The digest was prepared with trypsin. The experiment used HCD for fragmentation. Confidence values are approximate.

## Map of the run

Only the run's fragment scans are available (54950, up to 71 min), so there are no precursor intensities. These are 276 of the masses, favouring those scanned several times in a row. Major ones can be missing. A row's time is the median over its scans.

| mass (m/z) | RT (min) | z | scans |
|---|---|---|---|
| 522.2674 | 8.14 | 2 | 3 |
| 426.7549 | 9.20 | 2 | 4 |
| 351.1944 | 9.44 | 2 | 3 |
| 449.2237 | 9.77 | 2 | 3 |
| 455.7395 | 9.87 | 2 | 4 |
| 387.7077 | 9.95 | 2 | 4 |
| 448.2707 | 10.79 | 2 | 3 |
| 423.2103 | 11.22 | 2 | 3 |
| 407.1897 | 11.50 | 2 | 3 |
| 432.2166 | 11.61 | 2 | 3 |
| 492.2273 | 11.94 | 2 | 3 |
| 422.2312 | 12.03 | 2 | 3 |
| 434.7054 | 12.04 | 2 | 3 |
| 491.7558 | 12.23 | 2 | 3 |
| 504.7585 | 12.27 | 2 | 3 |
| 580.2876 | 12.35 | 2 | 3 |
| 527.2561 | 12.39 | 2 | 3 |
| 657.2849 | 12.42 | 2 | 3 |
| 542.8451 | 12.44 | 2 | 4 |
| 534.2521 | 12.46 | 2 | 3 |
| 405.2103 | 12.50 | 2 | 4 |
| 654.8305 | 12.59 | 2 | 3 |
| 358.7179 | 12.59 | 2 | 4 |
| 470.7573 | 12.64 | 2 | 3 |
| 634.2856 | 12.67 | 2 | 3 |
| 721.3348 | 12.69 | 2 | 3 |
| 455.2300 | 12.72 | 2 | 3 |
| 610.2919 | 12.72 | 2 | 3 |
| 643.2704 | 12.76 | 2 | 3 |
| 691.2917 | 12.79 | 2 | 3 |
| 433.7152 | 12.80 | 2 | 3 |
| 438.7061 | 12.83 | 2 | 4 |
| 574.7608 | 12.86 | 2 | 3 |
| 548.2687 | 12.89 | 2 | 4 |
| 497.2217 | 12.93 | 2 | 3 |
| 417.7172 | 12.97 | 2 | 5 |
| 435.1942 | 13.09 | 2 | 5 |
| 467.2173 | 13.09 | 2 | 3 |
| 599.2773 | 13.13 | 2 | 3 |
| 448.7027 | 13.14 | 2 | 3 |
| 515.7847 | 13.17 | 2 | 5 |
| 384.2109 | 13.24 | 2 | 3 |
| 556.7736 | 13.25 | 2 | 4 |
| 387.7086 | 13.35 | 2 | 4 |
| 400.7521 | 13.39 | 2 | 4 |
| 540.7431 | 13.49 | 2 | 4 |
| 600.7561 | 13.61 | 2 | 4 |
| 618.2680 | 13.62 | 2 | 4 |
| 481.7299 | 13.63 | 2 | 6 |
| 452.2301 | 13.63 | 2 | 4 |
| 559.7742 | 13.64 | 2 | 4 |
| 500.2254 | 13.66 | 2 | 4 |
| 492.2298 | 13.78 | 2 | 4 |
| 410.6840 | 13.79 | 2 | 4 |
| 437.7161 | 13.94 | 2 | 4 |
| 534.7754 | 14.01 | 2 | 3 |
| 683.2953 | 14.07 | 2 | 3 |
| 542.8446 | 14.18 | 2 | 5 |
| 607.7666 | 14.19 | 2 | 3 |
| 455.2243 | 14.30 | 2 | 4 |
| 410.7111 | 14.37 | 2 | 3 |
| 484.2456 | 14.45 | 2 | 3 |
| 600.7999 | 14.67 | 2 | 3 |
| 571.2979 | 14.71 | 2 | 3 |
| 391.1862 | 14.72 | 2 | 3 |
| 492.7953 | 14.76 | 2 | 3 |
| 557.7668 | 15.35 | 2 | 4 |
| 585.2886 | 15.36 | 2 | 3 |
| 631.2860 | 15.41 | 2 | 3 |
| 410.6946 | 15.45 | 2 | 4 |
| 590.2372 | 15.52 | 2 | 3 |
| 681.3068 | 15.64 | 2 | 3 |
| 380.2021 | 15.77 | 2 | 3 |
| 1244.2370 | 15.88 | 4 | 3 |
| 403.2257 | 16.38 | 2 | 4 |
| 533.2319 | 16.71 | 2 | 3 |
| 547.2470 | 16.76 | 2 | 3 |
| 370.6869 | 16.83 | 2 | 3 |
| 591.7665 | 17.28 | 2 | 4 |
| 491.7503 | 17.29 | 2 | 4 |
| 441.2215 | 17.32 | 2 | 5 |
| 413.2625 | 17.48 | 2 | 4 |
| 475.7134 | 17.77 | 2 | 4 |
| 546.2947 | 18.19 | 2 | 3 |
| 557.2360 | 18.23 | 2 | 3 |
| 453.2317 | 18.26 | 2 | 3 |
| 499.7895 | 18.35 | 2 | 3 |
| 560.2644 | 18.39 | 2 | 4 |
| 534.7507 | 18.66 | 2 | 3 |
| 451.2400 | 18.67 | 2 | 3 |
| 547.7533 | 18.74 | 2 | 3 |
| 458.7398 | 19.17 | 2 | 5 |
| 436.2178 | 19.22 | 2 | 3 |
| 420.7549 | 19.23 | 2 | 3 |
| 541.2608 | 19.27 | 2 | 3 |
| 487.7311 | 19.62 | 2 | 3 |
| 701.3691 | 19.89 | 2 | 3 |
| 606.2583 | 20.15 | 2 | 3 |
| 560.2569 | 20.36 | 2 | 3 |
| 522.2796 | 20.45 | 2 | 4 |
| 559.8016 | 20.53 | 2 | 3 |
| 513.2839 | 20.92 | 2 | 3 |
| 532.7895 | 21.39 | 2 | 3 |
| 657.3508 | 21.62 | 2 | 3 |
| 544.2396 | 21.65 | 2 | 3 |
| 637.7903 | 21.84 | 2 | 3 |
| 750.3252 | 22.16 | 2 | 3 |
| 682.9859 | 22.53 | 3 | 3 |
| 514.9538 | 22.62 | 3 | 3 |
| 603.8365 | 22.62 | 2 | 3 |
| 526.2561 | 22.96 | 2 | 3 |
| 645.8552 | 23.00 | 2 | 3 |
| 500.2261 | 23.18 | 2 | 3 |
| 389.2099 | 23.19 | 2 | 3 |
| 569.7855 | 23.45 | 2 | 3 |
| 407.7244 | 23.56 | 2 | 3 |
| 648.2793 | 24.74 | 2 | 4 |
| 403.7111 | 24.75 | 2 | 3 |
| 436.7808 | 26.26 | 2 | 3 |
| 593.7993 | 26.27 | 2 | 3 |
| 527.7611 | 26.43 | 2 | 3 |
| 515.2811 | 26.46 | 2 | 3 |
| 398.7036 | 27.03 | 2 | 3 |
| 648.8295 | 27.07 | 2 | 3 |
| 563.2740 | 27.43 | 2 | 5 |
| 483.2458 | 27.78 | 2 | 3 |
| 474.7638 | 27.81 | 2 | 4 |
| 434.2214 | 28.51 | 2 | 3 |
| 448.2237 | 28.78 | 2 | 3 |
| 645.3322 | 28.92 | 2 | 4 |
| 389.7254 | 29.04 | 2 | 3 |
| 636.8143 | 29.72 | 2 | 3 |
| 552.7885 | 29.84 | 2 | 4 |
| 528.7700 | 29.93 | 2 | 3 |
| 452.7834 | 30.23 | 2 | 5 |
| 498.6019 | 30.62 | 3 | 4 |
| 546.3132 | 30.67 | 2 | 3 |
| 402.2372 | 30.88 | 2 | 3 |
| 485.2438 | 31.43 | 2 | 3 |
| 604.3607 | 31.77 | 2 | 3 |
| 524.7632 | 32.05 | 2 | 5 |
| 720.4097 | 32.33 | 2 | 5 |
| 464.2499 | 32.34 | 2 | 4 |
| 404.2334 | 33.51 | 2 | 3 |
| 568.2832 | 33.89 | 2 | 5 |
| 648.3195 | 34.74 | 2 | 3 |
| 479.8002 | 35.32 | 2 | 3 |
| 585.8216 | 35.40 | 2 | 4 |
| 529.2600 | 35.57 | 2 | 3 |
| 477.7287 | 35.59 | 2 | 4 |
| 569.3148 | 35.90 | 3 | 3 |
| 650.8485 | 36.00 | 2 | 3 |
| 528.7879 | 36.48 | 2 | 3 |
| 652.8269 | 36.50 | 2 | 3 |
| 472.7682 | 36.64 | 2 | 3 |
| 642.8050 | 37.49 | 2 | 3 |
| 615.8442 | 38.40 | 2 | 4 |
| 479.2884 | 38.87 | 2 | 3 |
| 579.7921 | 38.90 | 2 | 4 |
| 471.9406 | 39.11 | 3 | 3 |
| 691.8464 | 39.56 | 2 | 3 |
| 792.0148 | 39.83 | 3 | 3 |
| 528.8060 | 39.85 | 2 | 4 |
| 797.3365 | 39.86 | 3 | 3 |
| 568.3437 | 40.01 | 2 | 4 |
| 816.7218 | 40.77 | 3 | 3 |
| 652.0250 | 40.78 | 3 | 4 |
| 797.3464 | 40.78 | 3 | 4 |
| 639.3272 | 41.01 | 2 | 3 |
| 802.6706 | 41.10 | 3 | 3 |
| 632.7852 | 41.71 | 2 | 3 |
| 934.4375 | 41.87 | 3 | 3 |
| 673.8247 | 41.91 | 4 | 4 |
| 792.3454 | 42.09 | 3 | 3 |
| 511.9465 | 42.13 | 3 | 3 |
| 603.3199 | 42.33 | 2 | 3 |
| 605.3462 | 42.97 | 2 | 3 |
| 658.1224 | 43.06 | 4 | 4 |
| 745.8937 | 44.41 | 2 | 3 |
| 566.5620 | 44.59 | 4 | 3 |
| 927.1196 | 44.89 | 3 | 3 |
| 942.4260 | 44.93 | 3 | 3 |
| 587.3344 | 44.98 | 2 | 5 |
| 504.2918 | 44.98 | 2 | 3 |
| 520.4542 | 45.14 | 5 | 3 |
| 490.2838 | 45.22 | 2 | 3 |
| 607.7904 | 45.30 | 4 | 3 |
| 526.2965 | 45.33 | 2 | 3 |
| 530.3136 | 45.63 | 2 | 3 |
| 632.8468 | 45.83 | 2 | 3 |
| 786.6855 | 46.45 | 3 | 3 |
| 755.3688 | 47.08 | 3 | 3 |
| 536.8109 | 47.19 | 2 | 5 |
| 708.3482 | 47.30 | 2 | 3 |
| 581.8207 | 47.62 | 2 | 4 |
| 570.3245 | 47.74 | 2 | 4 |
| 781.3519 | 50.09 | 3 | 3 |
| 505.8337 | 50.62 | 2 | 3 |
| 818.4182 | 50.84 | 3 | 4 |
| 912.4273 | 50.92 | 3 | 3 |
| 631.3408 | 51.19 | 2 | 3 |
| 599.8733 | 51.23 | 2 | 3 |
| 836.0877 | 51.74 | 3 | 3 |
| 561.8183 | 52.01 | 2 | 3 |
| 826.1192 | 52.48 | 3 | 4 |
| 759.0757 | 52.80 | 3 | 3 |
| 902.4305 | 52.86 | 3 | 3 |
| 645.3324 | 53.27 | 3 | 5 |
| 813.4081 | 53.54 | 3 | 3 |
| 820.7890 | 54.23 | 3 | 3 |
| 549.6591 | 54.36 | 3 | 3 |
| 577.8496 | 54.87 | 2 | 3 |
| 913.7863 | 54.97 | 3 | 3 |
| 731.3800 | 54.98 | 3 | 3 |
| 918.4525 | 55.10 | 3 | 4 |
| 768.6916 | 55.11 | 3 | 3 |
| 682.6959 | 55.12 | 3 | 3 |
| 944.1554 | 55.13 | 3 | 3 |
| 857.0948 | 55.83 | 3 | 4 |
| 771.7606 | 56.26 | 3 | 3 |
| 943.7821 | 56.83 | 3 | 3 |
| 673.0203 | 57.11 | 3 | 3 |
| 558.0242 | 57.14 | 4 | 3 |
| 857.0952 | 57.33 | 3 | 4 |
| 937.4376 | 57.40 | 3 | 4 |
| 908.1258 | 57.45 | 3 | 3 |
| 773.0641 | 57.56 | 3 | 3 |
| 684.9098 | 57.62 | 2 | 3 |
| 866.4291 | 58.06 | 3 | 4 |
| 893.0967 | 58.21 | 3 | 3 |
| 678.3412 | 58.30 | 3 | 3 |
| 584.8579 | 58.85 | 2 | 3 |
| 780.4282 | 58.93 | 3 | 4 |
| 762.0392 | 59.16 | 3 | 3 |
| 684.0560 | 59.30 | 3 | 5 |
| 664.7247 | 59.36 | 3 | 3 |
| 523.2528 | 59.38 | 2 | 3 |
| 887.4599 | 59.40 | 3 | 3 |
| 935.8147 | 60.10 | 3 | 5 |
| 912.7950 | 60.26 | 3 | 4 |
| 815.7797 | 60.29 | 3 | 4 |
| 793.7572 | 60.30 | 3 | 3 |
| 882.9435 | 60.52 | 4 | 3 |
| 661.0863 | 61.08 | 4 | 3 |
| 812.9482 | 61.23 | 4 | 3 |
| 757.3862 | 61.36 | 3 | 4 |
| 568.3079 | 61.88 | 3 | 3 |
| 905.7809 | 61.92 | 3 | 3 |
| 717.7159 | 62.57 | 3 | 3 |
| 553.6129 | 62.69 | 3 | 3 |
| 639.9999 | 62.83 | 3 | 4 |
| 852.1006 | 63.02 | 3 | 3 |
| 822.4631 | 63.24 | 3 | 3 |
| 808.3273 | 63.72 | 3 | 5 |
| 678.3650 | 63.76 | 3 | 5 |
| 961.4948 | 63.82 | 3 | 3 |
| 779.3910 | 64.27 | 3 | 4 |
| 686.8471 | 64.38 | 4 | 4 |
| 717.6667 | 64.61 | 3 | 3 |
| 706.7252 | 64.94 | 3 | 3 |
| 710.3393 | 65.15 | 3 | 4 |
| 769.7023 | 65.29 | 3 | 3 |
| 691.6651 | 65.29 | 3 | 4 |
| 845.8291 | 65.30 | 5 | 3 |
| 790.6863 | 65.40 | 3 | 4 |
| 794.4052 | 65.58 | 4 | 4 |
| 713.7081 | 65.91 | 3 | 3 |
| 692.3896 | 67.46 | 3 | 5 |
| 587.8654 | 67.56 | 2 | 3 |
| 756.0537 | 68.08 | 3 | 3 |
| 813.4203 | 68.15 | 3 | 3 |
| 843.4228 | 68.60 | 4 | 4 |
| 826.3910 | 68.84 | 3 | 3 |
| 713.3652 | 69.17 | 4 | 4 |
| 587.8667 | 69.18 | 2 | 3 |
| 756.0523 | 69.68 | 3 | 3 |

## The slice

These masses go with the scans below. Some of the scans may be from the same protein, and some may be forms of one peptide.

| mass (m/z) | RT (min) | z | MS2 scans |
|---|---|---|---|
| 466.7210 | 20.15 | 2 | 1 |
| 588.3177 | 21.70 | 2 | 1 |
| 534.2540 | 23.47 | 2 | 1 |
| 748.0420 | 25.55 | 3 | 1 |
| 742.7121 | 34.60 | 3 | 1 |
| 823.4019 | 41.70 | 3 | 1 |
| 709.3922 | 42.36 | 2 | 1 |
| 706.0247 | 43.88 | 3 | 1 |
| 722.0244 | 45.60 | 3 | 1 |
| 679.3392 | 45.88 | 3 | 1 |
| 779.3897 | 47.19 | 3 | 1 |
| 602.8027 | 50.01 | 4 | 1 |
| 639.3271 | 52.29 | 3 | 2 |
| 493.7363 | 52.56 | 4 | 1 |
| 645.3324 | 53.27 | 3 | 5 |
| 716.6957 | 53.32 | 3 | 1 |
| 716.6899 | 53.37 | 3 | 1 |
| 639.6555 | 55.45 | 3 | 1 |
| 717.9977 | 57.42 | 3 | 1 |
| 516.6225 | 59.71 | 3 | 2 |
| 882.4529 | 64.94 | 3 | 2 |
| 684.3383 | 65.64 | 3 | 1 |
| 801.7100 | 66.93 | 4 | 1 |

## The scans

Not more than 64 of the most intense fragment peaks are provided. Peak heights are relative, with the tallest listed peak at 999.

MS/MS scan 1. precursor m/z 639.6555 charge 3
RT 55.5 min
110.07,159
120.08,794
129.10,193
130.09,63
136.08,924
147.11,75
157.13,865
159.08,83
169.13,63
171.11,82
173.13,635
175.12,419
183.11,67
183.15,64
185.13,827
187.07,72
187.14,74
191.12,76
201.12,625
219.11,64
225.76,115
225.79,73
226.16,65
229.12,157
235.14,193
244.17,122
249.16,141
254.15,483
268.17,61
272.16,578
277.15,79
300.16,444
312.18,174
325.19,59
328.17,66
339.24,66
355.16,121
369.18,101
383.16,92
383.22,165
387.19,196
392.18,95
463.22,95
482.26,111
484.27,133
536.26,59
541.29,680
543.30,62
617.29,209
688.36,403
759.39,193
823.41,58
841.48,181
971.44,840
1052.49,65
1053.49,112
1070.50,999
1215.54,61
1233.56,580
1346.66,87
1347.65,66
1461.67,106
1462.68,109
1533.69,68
Assignment: LASLADLYVN[Ammonia-loss]DAFGTAHR
How sure: 75%
Close rivals: none
Annotated peaks: 1070.50 is y10, 136.08 is imm Y, 157.13 is a2, 971.44 is y9, 185.13 is b2, 120.08 is imm F, 541.29 is y5, 173.13 is int(SL-CO), 201.12 is int(SL), 1233.56 is y11, 272.16 is b3, 254.15 is b3-H2O, 300.16 is int(LAD), 175.12 is y1, 688.36 is y6, 617.29 is y11^2, 387.19 is int(SLAD), 759.39 is y7, 312.18 is y2, 383.22 is y3, 110.07 is imm H, 229.12 is int(DL), 249.16 is int(LY-CO), 484.27 is y4, 244.17 is a3, 1053.49 is y10-NH3, 1462.68 is y13+i, 1461.67 is y13, 463.22 is int(ADLY), 392.18 is int(DLY), 1346.66 is y12, 159.08 is int(AS), 277.15 is int(LY), 191.12 is int(AF-CO), 187.07 is int(AD), 183.11 is int(SL-H2O), 1052.49 is y10-H2O, 219.11 is int(AF), 823.41 is y15^2

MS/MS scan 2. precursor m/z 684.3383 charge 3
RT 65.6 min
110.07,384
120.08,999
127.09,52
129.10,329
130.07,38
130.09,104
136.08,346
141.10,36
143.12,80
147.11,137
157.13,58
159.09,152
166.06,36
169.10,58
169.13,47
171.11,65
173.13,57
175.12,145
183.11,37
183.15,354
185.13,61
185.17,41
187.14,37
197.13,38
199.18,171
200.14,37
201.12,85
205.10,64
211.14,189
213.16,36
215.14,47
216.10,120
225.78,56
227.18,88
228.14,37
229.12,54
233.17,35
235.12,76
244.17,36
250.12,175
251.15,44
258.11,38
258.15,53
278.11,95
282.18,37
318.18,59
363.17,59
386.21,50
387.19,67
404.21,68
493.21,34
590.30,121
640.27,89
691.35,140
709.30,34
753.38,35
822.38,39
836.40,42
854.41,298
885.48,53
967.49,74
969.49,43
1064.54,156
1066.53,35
Assignment: NYSQFISFPIYTWQEK
How sure: 99%
Close rivals: none
Annotated peaks: 120.08 is imm F, 183.15 is int(PI-CO), 136.08 is imm Y, 129.10 is y1-H2O, 854.41 is y6, 211.14 is int(PI), 250.12 is a2, 1064.54 is y8, 159.09 is imm W, 691.35 is y5, 147.11 is y1, 590.30 is y4, 216.10 is int(SQ), 130.09 is y1-NH3, 278.11 is b2, 640.27 is b5, 201.12 is int(IS), 967.49 is y7, 404.21 is y3, 387.19 is y3-NH3, 363.17 is int(SQF), 173.13 is int(IS-CO), 258.15 is y2-H2O, 386.21 is y3-H2O, 836.40 is y6-H2O, 822.38 is b7-H2O, 130.07 is y2-NH3^2, 258.11 is int(QE), 183.11 is int(IS-H2O), 493.21 is b4

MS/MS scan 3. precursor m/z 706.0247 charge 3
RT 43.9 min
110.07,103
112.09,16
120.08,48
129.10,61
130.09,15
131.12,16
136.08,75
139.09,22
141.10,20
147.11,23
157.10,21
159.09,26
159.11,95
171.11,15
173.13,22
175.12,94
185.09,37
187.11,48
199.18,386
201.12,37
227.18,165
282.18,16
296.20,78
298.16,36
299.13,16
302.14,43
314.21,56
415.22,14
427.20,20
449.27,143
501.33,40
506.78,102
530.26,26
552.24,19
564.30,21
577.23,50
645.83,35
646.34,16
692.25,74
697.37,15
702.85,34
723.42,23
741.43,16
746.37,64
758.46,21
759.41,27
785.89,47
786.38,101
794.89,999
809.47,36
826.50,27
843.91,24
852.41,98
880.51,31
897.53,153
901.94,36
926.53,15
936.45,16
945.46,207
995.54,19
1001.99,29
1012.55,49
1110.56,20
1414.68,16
Assignment: LLSVDPSNYDDAPVEGIRR
How sure: 99%
Close rivals: none
Annotated peaks: 794.89 is y14^2, 199.18 is a2, 945.46 is y17^2, 227.18 is b2, 897.53 is y8, 449.27 is y8^2, 506.78 is y9^2, 786.38 is y14-NH3^2, 852.41 is y15^2, 159.11 is int(SV-CO), 175.12 is y1, 296.20 is b3-H2O, 136.08 is imm Y, 692.25 is int(PSNYDD), 746.37 is y13^2, 314.21 is b3, 577.23 is int(PSNYD), 1012.55 is y9, 187.11 is int(SV), 785.89 is y14-H2O^2, 302.14 is int(SVD), 501.33 is y4, 201.12 is int(LS), 185.09 is int(PS), 809.47 is y7-NH3, 901.94 is y16^2, 645.83 is y11^2, 702.85 is y12^2, 880.51 is y8-NH3, 1001.99 is y18^2, 826.50 is y7, 173.13 is int(LS-CO), 157.10 is int(PS-CO), 564.30 is y10^2, 1110.56 is y10-NH3, 936.45 is y17-H2O^2, 112.09 is imm R-NH3, 171.11 is int(GI), 415.22 is int(LSVD)

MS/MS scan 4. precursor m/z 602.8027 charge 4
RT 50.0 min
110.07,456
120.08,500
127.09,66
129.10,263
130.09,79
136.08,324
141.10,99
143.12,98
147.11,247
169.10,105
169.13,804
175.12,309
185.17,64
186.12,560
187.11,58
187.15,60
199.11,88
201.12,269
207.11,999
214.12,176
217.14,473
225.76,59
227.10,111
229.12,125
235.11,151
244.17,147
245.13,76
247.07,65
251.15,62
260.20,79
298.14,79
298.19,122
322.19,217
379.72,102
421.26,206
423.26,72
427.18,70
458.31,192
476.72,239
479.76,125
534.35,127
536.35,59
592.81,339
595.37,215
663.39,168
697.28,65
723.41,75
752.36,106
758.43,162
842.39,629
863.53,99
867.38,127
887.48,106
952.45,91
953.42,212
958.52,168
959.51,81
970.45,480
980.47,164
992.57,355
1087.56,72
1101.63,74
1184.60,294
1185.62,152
Assignment: LMDIDSEHLGIPEAEYHAIVR
How sure: 90%
Close rivals: none
Annotated peaks: 217.14 is a2, 110.07 is imm H, 592.81 is y10^2, 136.08 is imm Y, 175.12 is y1, 1184.60 is y10, 322.19 is int(HAI), 595.37 is y5, 421.26 is int(HLGI), 458.31 is y4, 958.52 is y8, 758.43 is y6, 479.76 is y8^2, 298.19 is y5^2, 752.36 is b14-H2O^2, 887.48 is y7, 379.72 is y6^2, 298.14 is int(PEA), 245.13 is b2, 1087.56 is y9, 427.18 is int(PEAE)

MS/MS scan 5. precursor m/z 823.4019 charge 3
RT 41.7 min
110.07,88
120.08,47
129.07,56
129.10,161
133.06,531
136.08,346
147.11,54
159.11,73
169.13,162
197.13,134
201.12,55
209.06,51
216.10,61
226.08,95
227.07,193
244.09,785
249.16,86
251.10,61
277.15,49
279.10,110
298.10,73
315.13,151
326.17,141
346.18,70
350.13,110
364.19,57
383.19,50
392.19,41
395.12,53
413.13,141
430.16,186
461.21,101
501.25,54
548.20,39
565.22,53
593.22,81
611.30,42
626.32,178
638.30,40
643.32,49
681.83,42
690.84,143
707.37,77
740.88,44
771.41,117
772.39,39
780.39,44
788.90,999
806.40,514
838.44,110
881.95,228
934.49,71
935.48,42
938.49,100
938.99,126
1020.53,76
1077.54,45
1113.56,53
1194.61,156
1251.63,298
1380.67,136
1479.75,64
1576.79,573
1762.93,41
Assignment: DQADYISVPVEGPYKPAHYRY
How sure: 99%
Close rivals: none
Annotated peaks: 788.90 is y13^2, 244.09 is b2, 1576.79 is y13, 806.40 is y6, 136.08 is imm Y, 1251.63 is y10, 881.95 is y15^2, 227.07 is b2-NH3, 430.16 is b4, 626.32 is y10^2, 169.13 is int(VP-CO), 1194.61 is y9, 315.13 is b3, 690.84 is y11^2, 326.17 is int(PVE), 413.13 is b4-NH3, 1380.67 is y11, 197.13 is int(VP), 938.99 is y16^2+i, 279.10 is int(DY), 350.13 is int(ADY), 838.44 is y14^2, 938.49 is y16^2, 226.08 is b2-H2O, 110.07 is imm H, 249.16 is int(YI-CO), 593.22 is b5, 298.10 is b3-NH3, 934.49 is y7, 346.18 is int(YIS-H2O), 1479.75 is y12, 251.10 is int(DY-CO), 216.10 is a2, 364.19 is int(YIS), 201.12 is int(IS), 501.25 is y3, 565.22 is a5, 383.19 is int(PVEG), 277.15 is int(YI), 1077.54 is y18^2, 780.39 is y13-NH3^2, 681.83 is y11-H2O^2, 638.30 is y4

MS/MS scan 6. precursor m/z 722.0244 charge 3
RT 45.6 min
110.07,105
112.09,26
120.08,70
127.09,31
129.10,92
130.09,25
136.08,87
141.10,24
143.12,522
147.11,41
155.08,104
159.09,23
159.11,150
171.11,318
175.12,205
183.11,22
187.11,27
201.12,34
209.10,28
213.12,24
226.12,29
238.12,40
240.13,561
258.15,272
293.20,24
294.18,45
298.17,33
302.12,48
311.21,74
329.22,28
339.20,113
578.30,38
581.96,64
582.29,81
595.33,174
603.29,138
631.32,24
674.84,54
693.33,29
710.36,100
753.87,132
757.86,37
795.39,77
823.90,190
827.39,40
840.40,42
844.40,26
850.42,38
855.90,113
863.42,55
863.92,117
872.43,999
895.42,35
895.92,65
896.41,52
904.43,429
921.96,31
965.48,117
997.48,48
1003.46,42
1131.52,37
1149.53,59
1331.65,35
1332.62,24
Assignment: GISVPGM[Oxidation]SASLQYFDTYRR
How sure: 99%
Close rivals: none
Annotated peaks: 872.43 is y15-CH4SO^2, 240.13 is b3-H2O, 143.12 is a2, 904.43 is y15^2, 171.11 is b2, 258.15 is b3, 175.12 is y1, 823.90 is y14-CH4SO^2, 595.33 is y4, 159.11 is int(SV-CO), 753.87 is y12^2, 965.48 is y17-CH4SO^2, 855.90 is y14^2, 339.20 is b4-H2O, 155.08 is int(PG), 710.36 is y5, 136.08 is imm Y, 795.39 is y13-CH4SO^2, 120.08 is imm F, 895.92 is y15-H2O^2+i, 674.84 is y10^2, 302.12 is int(PGM[Oxidation]), 997.48 is y17^2, 1003.46 is y7-NH3, 840.40 is y6-NH3, 827.39 is y13^2, 578.30 is y4-NH3, 1131.52 is y8-NH3, 1331.65 is y10-NH3, 895.42 is y15-H2O^2, 201.12 is int(IS), 298.17 is y4^2, 127.09 is int(PG-CO), 693.33 is y5-NH3, 187.11 is int(SV), 112.09 is imm R-NH3, 631.32 is y9^2, 183.11 is int(IS-H2O)

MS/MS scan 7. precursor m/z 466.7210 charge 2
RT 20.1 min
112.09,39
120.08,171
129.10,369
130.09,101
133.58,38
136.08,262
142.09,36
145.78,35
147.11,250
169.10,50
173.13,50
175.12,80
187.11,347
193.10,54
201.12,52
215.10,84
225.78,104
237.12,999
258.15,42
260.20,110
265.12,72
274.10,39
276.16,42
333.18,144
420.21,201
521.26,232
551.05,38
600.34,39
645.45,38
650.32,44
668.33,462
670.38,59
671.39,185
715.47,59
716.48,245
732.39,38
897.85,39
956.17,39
Assignment: TYFTSGEK
How sure: 99%
Close rivals: none
Annotated peaks: 237.12 is a2, 668.33 is y6, 129.10 is y1-H2O, 136.08 is imm Y, 147.11 is y1, 521.26 is y5, 420.21 is y4, 120.08 is imm F, 333.18 is y3, 130.09 is y1-NH3, 265.12 is b2, 650.32 is y6-H2O, 258.15 is y2-H2O, 276.16 is y2, 274.10 is int(SGE)

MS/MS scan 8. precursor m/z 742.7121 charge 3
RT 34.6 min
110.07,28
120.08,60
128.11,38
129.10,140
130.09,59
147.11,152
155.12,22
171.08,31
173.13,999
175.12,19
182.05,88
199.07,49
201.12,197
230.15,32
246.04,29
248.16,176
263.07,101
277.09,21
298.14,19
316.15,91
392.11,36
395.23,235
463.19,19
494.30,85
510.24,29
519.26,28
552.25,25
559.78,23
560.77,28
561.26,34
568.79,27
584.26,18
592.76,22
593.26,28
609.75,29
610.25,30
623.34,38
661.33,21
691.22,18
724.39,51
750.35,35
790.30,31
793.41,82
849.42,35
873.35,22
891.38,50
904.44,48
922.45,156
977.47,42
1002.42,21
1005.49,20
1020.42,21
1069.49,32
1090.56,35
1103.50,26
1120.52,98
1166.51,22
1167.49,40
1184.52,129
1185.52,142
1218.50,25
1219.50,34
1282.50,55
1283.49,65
Assignment: KGSKPEADHSVIQVVEESMR
How sure: 90%
Close rivals: none
Annotated peaks: 904.44 is y16-H2O^2, 977.47 is y8, 1090.56 is y9, 750.35 is y6, 849.42 is y7, 519.26 is b10^2, 110.07 is imm H, 568.79 is b11^2, 559.78 is b11-H2O^2, 175.12 is y1

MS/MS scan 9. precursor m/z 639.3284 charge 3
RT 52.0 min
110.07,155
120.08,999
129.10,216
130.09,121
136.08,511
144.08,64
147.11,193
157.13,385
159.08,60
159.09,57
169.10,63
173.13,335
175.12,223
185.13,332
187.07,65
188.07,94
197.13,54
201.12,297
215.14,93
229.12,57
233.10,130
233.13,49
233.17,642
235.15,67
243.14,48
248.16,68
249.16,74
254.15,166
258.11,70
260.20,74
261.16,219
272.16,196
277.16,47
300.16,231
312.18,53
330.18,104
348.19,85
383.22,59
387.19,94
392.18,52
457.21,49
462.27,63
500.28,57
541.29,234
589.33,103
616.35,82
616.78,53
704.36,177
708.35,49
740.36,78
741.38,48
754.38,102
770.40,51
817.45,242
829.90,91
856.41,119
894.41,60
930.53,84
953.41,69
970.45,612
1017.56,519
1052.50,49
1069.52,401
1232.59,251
Assignment: LASLADLYVND[Dehydrated]AFGTAHR
How sure: 55%
Close rivals: LASLADLYVNDAFGT[Dehydrated]AHR (5%)
The site of the modification is ambiguous.
Annotated peaks for the leading candidate: 120.08 is imm F, 970.45 is y9, 136.08 is imm Y, 1069.52 is y10, 157.13 is a2, 173.13 is int(SL-CO), 185.13 is b2, 201.12 is int(SL), 1232.59 is y11, 541.29 is y5, 300.16 is int(LAD), 175.12 is y1, 272.16 is b3, 254.15 is b3-H2O, 110.07 is imm H, 856.41 is y8, 387.19 is int(SLAD), 249.16 is int(LY-CO), 187.07 is int(AD), 383.22 is y3, 229.12 is int(DL), 312.18 is y2, 392.18 is int(DLY), 1052.50 is y10-NH3, 741.38 is y7-H2O, 277.16 is int(LY)

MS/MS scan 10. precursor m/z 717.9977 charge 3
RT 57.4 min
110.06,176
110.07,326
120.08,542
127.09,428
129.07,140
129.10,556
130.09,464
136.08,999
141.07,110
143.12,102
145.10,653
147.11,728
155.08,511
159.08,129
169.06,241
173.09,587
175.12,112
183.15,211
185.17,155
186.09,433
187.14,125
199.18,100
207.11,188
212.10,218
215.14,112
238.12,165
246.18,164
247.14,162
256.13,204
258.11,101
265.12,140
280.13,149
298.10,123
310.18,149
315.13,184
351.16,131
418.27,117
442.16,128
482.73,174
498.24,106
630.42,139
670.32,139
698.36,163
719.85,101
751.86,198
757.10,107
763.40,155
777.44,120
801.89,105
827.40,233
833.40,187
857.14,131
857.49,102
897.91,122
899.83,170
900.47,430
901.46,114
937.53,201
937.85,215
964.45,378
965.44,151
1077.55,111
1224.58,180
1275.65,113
Assignment: ATGQEYYDFLHEFM[Oxidation]SAVK
How sure: 99%
Close rivals: none
Annotated peaks: 136.08 is imm Y, 147.11 is y1, 145.10 is a2, 173.09 is b2, 129.10 is y1-H2O, 120.08 is imm F, 155.08 is b2-H2O, 130.09 is y1-NH3, 186.09 is int(GQ), 964.45 is y8, 110.07 is imm H, 827.40 is y7, 212.10 is b3-H2O, 751.86 is y12^2, 833.40 is y13^2, 315.13 is int(GQE), 482.73 is y8^2, 246.18 is y2, 698.36 is y6, 763.40 is y7-CH4SO, 670.32 is y11^2, 159.08 is int(TG), 442.16 is int(YYD), 897.91 is y14^2, 1275.65 is y11-CH4SO, 1077.55 is y9, 141.07 is int(TG-H2O), 258.11 is int(QE), 719.85 is y12-CH4SO^2

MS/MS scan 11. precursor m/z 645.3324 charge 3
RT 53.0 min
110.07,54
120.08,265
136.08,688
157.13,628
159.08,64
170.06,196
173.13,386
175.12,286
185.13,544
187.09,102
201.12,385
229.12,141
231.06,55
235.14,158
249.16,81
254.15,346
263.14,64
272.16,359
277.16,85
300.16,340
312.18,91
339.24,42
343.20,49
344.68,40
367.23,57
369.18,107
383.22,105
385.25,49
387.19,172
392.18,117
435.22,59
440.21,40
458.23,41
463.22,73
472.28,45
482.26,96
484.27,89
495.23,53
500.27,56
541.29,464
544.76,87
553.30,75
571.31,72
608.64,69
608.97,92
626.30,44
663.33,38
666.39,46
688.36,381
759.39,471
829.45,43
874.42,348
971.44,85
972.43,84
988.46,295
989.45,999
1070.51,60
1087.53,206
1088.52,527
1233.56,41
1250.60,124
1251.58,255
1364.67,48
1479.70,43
Assignment: LASLADLYVNDAFGTAHR
How sure: 99%
Close rivals: none
Annotated peaks: 136.08 is imm Y, 157.13 is a2, 185.13 is b2, 759.39 is y7, 541.29 is y5, 173.13 is int(SL-CO), 201.12 is int(SL), 688.36 is y6, 272.16 is b3, 874.42 is y8, 254.15 is b3-H2O, 300.16 is int(LAD), 988.46 is y9, 175.12 is y1, 120.08 is imm F, 1087.53 is y10, 387.19 is int(SLAD), 235.14 is int(YV-CO), 229.12 is int(DL), 1250.60 is y11, 392.18 is int(DLY), 383.22 is y3, 312.18 is y2, 484.27 is y4, 277.16 is int(LY), 971.44 is y9-NH3, 249.16 is int(LY-CO), 553.30 is b6-H2O, 463.22 is int(ADLY), 571.31 is b6, 159.08 is int(AS), 263.14 is int(YV), 1070.51 is y10-NH3, 367.23 is b4-H2O, 110.07 is imm H, 343.20 is int(ASLA), 385.25 is b4, 666.39 is b7-H2O, 829.45 is b8-H2O, 1233.56 is y11-NH3, 344.68 is y6^2

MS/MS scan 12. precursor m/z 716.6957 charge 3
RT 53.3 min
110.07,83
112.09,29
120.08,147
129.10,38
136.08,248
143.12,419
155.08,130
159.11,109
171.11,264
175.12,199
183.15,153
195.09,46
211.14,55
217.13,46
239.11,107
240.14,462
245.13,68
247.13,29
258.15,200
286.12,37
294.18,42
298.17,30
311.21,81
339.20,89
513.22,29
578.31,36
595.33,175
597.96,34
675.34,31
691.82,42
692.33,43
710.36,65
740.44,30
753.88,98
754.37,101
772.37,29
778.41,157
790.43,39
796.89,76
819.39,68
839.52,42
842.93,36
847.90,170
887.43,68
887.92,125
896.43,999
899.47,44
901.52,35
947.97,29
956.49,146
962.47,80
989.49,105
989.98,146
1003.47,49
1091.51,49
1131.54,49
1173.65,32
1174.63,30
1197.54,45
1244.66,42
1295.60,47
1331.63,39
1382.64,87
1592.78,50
Compared with scan 6, this peptide measures about 15.99 Da lighter. Shared peaks include scan 6's b2, b3, y1, y4, y4^2, y5 and y12^2. Shifted by that mass, divided by the ion's charge: scan 6's y13^2 to 819.39, y14^2 to 847.90, y15^2 to 896.43, y17^2 to 989.49.
Assignment: GISVPGMSASLQYFDTYRR
How sure: 90%
Close rivals: none
Annotated peaks: 896.43 is y15^2, 240.14 is b3-H2O, 143.12 is a2, 171.11 is b2, 136.08 is imm Y, 258.15 is b3, 175.12 is y1, 595.33 is y4, 847.90 is y14^2, 120.08 is imm F, 989.98 is y17^2+i, 155.08 is int(PG), 887.92 is y15-NH3^2, 989.49 is y17^2, 754.37 is y12^2+i, 753.88 is y12^2, 339.20 is b4-H2O, 819.39 is y13^2, 887.43 is b10, 710.36 is y5, 1003.47 is y7-NH3, 1131.54 is y8-NH3, 1331.63 is y10-NH3, 286.12 is int(PGM), 578.31 is y4-NH3, 298.17 is y4^2, 112.09 is imm R-NH3

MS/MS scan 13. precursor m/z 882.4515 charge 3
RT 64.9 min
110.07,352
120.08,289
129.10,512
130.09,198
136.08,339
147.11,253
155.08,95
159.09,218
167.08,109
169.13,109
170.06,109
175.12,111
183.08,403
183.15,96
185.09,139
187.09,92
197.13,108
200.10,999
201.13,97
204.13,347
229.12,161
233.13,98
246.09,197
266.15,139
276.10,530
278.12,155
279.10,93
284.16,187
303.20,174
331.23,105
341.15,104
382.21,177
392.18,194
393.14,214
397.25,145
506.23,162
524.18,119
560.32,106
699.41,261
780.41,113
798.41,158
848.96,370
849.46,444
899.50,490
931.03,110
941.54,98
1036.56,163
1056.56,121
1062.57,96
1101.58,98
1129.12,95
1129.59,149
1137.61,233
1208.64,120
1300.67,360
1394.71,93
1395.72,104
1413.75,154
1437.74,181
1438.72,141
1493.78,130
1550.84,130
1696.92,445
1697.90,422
Assignment: GAM[Oxidation]LGPDQPVIIHMLDIEPAAEALK
How sure: 90%
Close rivals: none
Annotated peaks: 276.10 is b3, 129.10 is y1-H2O, 1300.67 is y12, 110.07 is imm H, 699.41 is y7, 147.11 is y1, 130.09 is y1-NH3, 1437.74 is y13, 382.21 is b5-CH4SO, 1550.84 is y14, 1056.56 is y10, 1208.64 is b12, 331.23 is y3, 341.15 is int(PDQ), 941.54 is y9, 1129.12 is y21^2

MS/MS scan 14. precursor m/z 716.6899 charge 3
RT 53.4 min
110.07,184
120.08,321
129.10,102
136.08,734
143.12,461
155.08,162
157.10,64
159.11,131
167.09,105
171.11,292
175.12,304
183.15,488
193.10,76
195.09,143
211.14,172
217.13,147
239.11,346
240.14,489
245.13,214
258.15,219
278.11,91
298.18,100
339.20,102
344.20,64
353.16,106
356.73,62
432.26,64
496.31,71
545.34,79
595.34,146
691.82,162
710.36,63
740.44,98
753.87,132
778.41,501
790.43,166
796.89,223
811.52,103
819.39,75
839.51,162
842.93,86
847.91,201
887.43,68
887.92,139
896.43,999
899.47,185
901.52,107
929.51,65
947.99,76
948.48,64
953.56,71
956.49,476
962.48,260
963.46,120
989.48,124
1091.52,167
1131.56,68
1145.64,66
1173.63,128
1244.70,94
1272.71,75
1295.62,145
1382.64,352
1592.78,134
The same precursor as scan 12 and at about the same time. The peaks in common include scan 12's y1, y4, y5, y12^2, y13^2, y14^2, y15^2 and y17^2.
Assignment: GISVPGMSASLQYFDTYRR
How sure: 99%
Close rivals: none
Annotated peaks: 896.43 is y15^2, 136.08 is imm Y, 240.14 is b3-H2O, 143.12 is a2, 120.08 is imm F, 175.12 is y1, 171.11 is b2, 258.15 is b3, 847.91 is y14^2, 155.08 is int(PG), 595.34 is y4, 887.92 is y15-NH3^2, 753.87 is y12^2, 989.48 is y17^2, 339.20 is b4-H2O, 819.39 is y13^2, 887.43 is b10, 710.36 is y5

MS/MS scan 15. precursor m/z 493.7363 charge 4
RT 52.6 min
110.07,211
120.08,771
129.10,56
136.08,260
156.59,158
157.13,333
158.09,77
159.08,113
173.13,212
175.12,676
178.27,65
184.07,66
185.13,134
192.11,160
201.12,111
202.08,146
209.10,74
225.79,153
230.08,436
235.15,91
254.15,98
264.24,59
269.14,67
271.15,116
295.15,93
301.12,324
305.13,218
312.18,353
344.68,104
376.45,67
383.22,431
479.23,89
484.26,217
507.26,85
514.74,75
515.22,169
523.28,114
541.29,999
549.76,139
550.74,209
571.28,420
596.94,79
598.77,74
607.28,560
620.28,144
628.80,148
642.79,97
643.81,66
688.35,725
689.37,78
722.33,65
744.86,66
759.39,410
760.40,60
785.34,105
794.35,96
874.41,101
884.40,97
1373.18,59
Against scan 11, the neutral mass is about 37.94 Da heavier. The peaks in common include that scan's y2, y3, y4, y5, y6, y6^2, y7 and y8.
Assignment: LASLADLYVNDAFGTAHR + a calcium ion in place of two protons (+37.947 Da) (site open)
How sure: 90%
Close rivals: none
Annotated peaks: 541.29 is y5, 120.08 is imm F, 688.35 is y6, 175.12 is y1, 230.08 is int(ND), 383.22 is y3, 759.39 is y7, 312.18 is y2, 157.13 is a2, 301.12 is int(NDA), 136.08 is imm Y, 484.26 is y4, 173.13 is int(SL-CO), 110.07 is imm H, 192.11 is y3^2, 156.59 is y2^2, 202.08 is int(ND-CO), 620.28 is y17^3, 185.13 is b2, 271.15 is y5^2, 523.28 is y5-H2O, 159.08 is int(AS), 201.12 is int(SL), 785.34 is y14-H2O^2, 344.68 is y6^2, 874.41 is y8, 254.15 is b3-H2O, 794.35 is y14^2, 295.15 is y2-NH3, 158.09 is y1-NH3, 209.10 is int(AH), 722.33 is b7

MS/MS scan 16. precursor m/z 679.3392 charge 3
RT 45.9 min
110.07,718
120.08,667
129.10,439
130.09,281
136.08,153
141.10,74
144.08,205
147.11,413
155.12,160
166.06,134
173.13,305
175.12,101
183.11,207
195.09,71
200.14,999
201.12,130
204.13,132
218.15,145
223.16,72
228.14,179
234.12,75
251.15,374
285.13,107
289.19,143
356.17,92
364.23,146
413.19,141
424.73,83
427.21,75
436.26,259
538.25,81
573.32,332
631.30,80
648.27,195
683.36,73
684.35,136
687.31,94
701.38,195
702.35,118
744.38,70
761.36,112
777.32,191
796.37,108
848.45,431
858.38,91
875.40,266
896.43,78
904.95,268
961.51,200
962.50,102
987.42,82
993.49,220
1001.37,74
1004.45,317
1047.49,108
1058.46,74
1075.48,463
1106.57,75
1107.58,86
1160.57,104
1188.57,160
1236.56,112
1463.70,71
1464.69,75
Assignment: NLGGRDFDEALFQHFAAK
How sure: 65%
Close rivals: NLGGRDFDEAIFQHFAAK (30%)
I/L variants: identical fragment masses.
Annotated peaks for the leading candidate: 200.14 is a2, 110.07 is imm H, 120.08 is imm F, 1075.48 is b10, 129.10 is y1-H2O, 848.45 is y7, 147.11 is y1, 573.32 is y5, 1004.45 is b9, 130.09 is y1-NH3, 904.95 is y16^2, 875.40 is b8, 436.26 is y4, 701.38 is y6, 228.14 is b2, 1188.57 is b11, 218.15 is y2, 289.19 is y3, 413.19 is int(FQH), 684.35 is y6-NH3, 201.12 is y2-NH3, 761.36 is y13-NH3^2, 1047.49 is a10, 285.13 is int(HF), 1160.57 is a11, 356.17 is int(HFA), 858.38 is b8-NH3, 424.73 is y7^2, 987.42 is b9-NH3, 538.25 is b10^2, 896.43 is y16-NH3^2, 427.21 is int(HFAA), 1058.46 is b10-NH3, 1463.70 is b13

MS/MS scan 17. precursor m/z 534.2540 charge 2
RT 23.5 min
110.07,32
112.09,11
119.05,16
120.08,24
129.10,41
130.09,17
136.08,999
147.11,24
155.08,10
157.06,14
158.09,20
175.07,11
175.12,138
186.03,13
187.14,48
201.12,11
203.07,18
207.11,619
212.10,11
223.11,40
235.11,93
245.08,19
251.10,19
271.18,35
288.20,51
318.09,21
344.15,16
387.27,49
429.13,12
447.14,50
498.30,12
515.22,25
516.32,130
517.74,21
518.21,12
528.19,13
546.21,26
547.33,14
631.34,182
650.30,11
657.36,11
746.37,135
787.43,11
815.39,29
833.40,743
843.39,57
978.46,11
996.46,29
Assignment: AYSDDEVIR
How sure: 99%
Close rivals: none
Annotated peaks: 136.08 is imm Y, 833.40 is y7, 207.11 is a2, 631.34 is y5, 175.12 is y1, 746.37 is y6, 516.32 is y4, 235.11 is b2, 288.20 is y2, 447.14 is int(SDDE), 387.27 is y3, 223.11 is int(YS-CO), 271.18 is y2-NH3, 996.46 is y8, 815.39 is y7-H2O, 318.09 is int(SDD), 158.09 is y1-NH3, 251.10 is int(YS), 245.08 is int(DE), 203.07 is int(SD), 344.15 is int(DEV), 498.30 is y4-H2O, 175.07 is int(SD-CO), 978.46 is y8-H2O, 112.09 is imm R-NH3

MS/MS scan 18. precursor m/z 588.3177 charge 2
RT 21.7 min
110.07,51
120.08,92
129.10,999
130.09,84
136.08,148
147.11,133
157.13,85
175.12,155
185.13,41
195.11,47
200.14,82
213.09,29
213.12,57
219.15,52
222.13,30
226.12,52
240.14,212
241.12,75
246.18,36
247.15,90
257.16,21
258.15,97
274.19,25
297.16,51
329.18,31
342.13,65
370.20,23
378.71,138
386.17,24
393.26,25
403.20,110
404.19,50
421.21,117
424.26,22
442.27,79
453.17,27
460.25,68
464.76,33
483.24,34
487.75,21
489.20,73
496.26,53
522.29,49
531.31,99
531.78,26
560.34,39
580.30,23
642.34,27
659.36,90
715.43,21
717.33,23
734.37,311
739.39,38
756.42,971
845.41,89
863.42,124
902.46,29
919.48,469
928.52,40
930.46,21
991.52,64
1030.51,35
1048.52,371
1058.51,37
Assignment: LAKEPDEFVK
How sure: 99%
Close rivals: none
Annotated peaks: 129.10 is y1-H2O, 734.37 is y6, 147.11 is y1, 863.42 is y7, 120.08 is imm F, 845.41 is y7-H2O, 157.13 is a2, 130.09 is y1-NH3, 442.27 is b4, 489.20 is int(PDEF), 342.13 is int(EPD), 991.52 is y8, 496.26 is y8^2, 522.29 is y4, 185.13 is b2, 246.18 is y2, 329.18 is int(AKE), 902.46 is a8, 531.78 is y9^2, 424.26 is b4-H2O, 487.75 is y8-NH3^2, 930.46 is b8

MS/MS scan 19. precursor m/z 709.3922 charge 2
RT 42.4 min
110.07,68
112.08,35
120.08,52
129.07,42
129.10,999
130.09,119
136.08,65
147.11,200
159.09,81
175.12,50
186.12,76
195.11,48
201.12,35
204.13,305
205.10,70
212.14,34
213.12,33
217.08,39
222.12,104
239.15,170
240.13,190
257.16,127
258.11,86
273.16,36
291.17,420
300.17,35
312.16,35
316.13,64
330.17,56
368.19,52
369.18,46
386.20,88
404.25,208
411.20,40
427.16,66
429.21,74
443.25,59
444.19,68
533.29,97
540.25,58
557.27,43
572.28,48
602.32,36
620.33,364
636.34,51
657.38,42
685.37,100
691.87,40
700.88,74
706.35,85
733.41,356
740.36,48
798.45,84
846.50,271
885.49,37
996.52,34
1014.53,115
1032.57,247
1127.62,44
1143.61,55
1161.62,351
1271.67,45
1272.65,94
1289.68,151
Assignment: KQEWLLSELSGK
How sure: 90%
Close rivals: none
Annotated peaks: 129.10 is y1-H2O, 291.17 is y3, 620.33 is y6, 733.41 is y7, 1161.62 is y10, 204.13 is y2, 846.50 is y8, 1032.57 is y9, 404.25 is y4, 147.11 is y1, 240.13 is b2-NH3, 239.15 is b2-H2O, 1289.68 is y11, 257.16 is b2, 130.09 is y1-NH3, 1014.53 is b8, 685.37 is b5, 533.29 is y5, 1272.65 is y11-NH3, 258.11 is int(QE), 798.45 is b6, 159.09 is imm W, 186.12 is y2-H2O, 429.21 is int(EWL), 700.88 is p-NH3^2, 444.19 is int(QEW), 316.13 is int(EW), 443.25 is b7^2, 330.17 is int(LSE), 1143.61 is y10-H2O, 368.19 is b3-H2O, 636.34 is b11^2, 572.28 is b4, 369.18 is b3-NH3, 1271.67 is b11, 1127.62 is b9, 657.38 is a5, 411.20 is int(EWL-H2O), 217.08 is int(SE), 885.49 is b7, 273.16 is y3-H2O, 602.32 is y6-H2O, 312.16 is int(LSE-H2O), 300.17 is int(WL), 201.12 is int(LS), 996.52 is b8-H2O

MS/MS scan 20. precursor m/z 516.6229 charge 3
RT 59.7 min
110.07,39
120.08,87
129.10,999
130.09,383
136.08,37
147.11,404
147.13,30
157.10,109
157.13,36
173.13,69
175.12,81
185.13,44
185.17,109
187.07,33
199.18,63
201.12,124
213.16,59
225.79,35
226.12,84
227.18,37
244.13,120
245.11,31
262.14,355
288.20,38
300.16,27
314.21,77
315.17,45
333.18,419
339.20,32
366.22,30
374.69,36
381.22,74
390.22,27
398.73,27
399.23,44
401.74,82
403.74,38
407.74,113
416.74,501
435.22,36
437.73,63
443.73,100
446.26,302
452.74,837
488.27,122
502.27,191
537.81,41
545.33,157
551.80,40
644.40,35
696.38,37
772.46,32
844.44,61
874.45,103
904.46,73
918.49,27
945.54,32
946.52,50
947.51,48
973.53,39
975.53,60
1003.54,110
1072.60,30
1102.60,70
Assignment: GVSLLLPSDVVIADK plus a sodium ion in place of a proton (+21.982 Da), site not determined
How sure: 90%
Close rivals: none
Annotated peaks: 129.10 is a2, 333.18 is y3, 147.11 is y1, 130.09 is y1-NH3, 262.14 is y2, 446.26 is y4, 545.33 is y5, 201.12 is int(SL), 244.13 is b3, 1003.54 is b10, 185.17 is int(VI-CO), 157.10 is b2, 226.12 is b3-H2O, 314.21 is int(SLL), 1102.60 is b11, 173.13 is int(SL-CO), 199.18 is int(LL-CO), 213.16 is int(VI), 315.17 is y3-H2O, 185.13 is int(IA), 399.23 is int(VIAD), 227.18 is int(LL), 157.13 is int(IA-CO), 644.40 is y6, 187.07 is int(AD), 339.20 is b4-H2O, 245.11 is y2-NH3, 300.16 is int(IAD)

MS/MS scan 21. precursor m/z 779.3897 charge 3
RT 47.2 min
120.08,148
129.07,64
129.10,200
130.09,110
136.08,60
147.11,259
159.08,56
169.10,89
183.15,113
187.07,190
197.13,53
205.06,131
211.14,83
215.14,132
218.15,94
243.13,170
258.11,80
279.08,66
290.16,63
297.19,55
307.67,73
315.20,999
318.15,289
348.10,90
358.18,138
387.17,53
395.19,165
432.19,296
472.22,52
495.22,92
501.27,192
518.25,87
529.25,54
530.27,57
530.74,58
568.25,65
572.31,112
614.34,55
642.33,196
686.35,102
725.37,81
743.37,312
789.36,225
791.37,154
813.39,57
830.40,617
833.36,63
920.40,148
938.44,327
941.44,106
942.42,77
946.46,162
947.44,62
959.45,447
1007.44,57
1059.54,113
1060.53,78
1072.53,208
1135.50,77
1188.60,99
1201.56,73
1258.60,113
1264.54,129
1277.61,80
Assignment: INDRYEFPLELDLDRENGK
How sure: 90%
Close rivals: none
Annotated peaks: 938.44 is b7, 147.11 is y1, 129.10 is y1-H2O, 642.33 is y11-H2O^2, 946.46 is y8, 791.37 is b6, 120.08 is imm F, 1059.54 is y9, 130.09 is y1-NH3, 1188.60 is y10, 518.25 is b8^2, 1277.61 is b10, 136.08 is imm Y, 530.27 is y9^2
Probable co-eluting peptide: M[Oxidation]GINPIM[Oxidation]MSAGELESGNAGEPAK, charge 3, m/z 779.36; its peaks: 205.06 is b2, 218.15 is y2, 315.20 is y3, 318.15 is b3, 432.19 is b4, 501.27 is y5, 572.31 is y6, 686.35 is y7, 743.37 is y8, 789.36 is b7, 830.40 is y9, 920.40 is b8, 959.45 is y10, 1007.44 is b9, 1072.53 is y11, 1135.50 is b11, 1258.60 is y13, 1264.54 is b12

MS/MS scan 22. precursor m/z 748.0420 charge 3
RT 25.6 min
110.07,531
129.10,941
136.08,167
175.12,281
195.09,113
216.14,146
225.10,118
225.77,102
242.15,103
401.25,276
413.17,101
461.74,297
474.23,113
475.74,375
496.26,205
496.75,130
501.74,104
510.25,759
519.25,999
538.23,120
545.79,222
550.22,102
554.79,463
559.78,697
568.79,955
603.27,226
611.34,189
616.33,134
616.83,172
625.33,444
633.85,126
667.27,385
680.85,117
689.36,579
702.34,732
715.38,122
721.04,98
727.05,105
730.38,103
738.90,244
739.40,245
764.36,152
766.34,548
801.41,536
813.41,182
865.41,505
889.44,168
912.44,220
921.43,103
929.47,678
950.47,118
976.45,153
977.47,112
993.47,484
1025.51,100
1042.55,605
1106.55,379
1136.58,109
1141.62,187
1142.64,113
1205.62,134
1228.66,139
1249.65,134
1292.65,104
Compared with scan 8, this peptide measures about 15.99 Da heavier. The peaks in common include scan 8's b10^2, b11^2 and y1. Shifted by that mass: scan 8's y6 to 766.34, y7 to 865.41, y8 to 993.47, y9 to 1106.55.
Assignment: KGSKPEADHSVIQVVEESM[Oxidation]R
How sure: 99%
Close rivals: none
Annotated peaks: 519.25 is b10^2, 568.79 is b11^2, 510.25 is b10-H2O^2, 702.34 is y6-CH4SO, 559.78 is b11-H2O^2, 929.47 is y8-CH4SO, 1042.55 is y9-CH4SO, 689.36 is b13^2, 766.34 is y6, 801.41 is y7-CH4SO, 110.07 is imm H, 865.41 is y7, 993.47 is y8, 625.33 is b12^2, 667.27 is y5, 1106.55 is y9, 475.74 is b9^2, 175.12 is y1, 401.25 is b4, 739.40 is b14^2+i, 738.90 is b14^2, 603.27 is y5-CH4SO, 912.44 is y16-H2O^2, 1141.62 is y10-CH4SO, 813.41 is b8, 616.83 is b12-NH3^2, 889.44 is y16-CH4SO^2, 976.45 is y8-NH3, 764.36 is y13-NH3^2, 216.14 is int(SK), 1228.66 is y11-CH4SO, 616.33 is b12-H2O^2, 1205.62 is y10, 1249.65 is b12, 538.23 is y4, 950.47 is b9, 225.10 is int(HS), 680.85 is b13-NH3^2, 474.23 is y4-CH4SO, 1136.58 is b11, 1292.65 is y11, 242.15 is int(IQ), 921.43 is y16^2, 730.38 is b14-NH3^2, 550.22 is int(PEADH), 413.17 is int(PEAD), 1025.51 is b19-H2O^2

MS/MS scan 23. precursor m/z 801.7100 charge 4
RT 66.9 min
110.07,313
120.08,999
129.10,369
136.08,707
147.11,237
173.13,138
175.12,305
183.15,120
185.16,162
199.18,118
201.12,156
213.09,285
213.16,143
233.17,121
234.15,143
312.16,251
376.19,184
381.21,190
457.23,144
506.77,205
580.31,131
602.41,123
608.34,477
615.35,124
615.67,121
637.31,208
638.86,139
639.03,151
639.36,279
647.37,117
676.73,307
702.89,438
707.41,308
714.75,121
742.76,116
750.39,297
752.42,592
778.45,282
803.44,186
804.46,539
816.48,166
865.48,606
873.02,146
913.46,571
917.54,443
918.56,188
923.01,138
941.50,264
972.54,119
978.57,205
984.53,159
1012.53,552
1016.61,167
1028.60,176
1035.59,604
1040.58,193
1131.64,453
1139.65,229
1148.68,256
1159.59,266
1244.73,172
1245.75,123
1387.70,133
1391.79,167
Assignment: LREGATLAEVVHQVKPDVLLGLSAVGGLFSK
How sure: 99%
Close rivals: none
Annotated peaks: 120.08 is imm F, 865.48 is y9, 1035.59 is y11, 752.42 is b14^2, 608.34 is y6, 1131.64 is y12-NH3, 702.89 is b13^2, 129.10 is y1-H2O, 110.07 is imm H, 707.41 is y7, 213.09 is int(PD), 778.45 is y8, 941.50 is b9, 1148.68 is y12, 312.16 is int(PDV), 147.11 is y1, 1139.65 is b11, 978.57 is y10, 1040.58 is b10, 381.21 is y3, 1244.73 is y13-NH3, 816.48 is b15^2, 185.16 is int(VL-CO), 201.12 is int(LS), 213.16 is int(VL), 234.15 is y2, 638.86 is b12^2, 173.13 is int(LS-CO), 742.76 is b21^3

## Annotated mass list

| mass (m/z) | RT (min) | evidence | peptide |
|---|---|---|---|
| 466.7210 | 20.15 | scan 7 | TYFTSGEK |
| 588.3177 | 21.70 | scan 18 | LAKEPDEFVK |
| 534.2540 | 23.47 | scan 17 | AYSDDEVIR |
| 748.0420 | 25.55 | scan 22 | KGSKPEADHSVIQVVEESM[Oxidation]R |
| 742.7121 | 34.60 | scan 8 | KGSKPEADHSVIQVVEESMR |
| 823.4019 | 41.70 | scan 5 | DQADYISVPVEGPYKPAHYRY |
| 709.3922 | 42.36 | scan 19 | KQEWLLSELSGK |
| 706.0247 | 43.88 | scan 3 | LLSVDPSNYDDAPVEGIRR |
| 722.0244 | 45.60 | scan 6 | GISVPGM[Oxidation]SASLQYFDTYRR |
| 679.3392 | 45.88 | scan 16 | NLGGRDFDEALFQHFAAK (I or L uncertain) |
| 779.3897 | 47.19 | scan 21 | INDRYEFPLELDLDRENGK |
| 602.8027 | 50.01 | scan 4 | LMDIDSEHLGIPEAEYHAIVR |
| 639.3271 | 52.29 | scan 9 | LASLADLYVND[Dehydrated]AFGTAHR (uncertain) |
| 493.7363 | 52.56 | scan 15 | LASLADLYVNDAFGTAHR + a calcium ion in place of two protons (+37.947 Da) (site open) |
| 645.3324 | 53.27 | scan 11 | LASLADLYVNDAFGTAHR |
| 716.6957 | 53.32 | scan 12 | GISVPGMSASLQYFDTYRR |
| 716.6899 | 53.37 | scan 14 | GISVPGMSASLQYFDTYRR |
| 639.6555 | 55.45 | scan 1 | LASLADLYVN[Ammonia-loss]DAFGTAHR (uncertain) |
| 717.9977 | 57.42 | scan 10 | ATGQEYYDFLHEFM[Oxidation]SAVK |
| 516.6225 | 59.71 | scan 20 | GVSLLLPSDVVIADK with a sodium ion in place of a proton (+21.982 Da); the site is not settled |
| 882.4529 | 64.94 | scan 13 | GAM[Oxidation]LGPDQPVIIHMLDIEPAAEALK |
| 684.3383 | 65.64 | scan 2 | NYSQFISFPIYTWQEK |
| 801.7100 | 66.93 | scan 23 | LREGATLAEVVHQVKPDVLLGLSAVGGLFSK |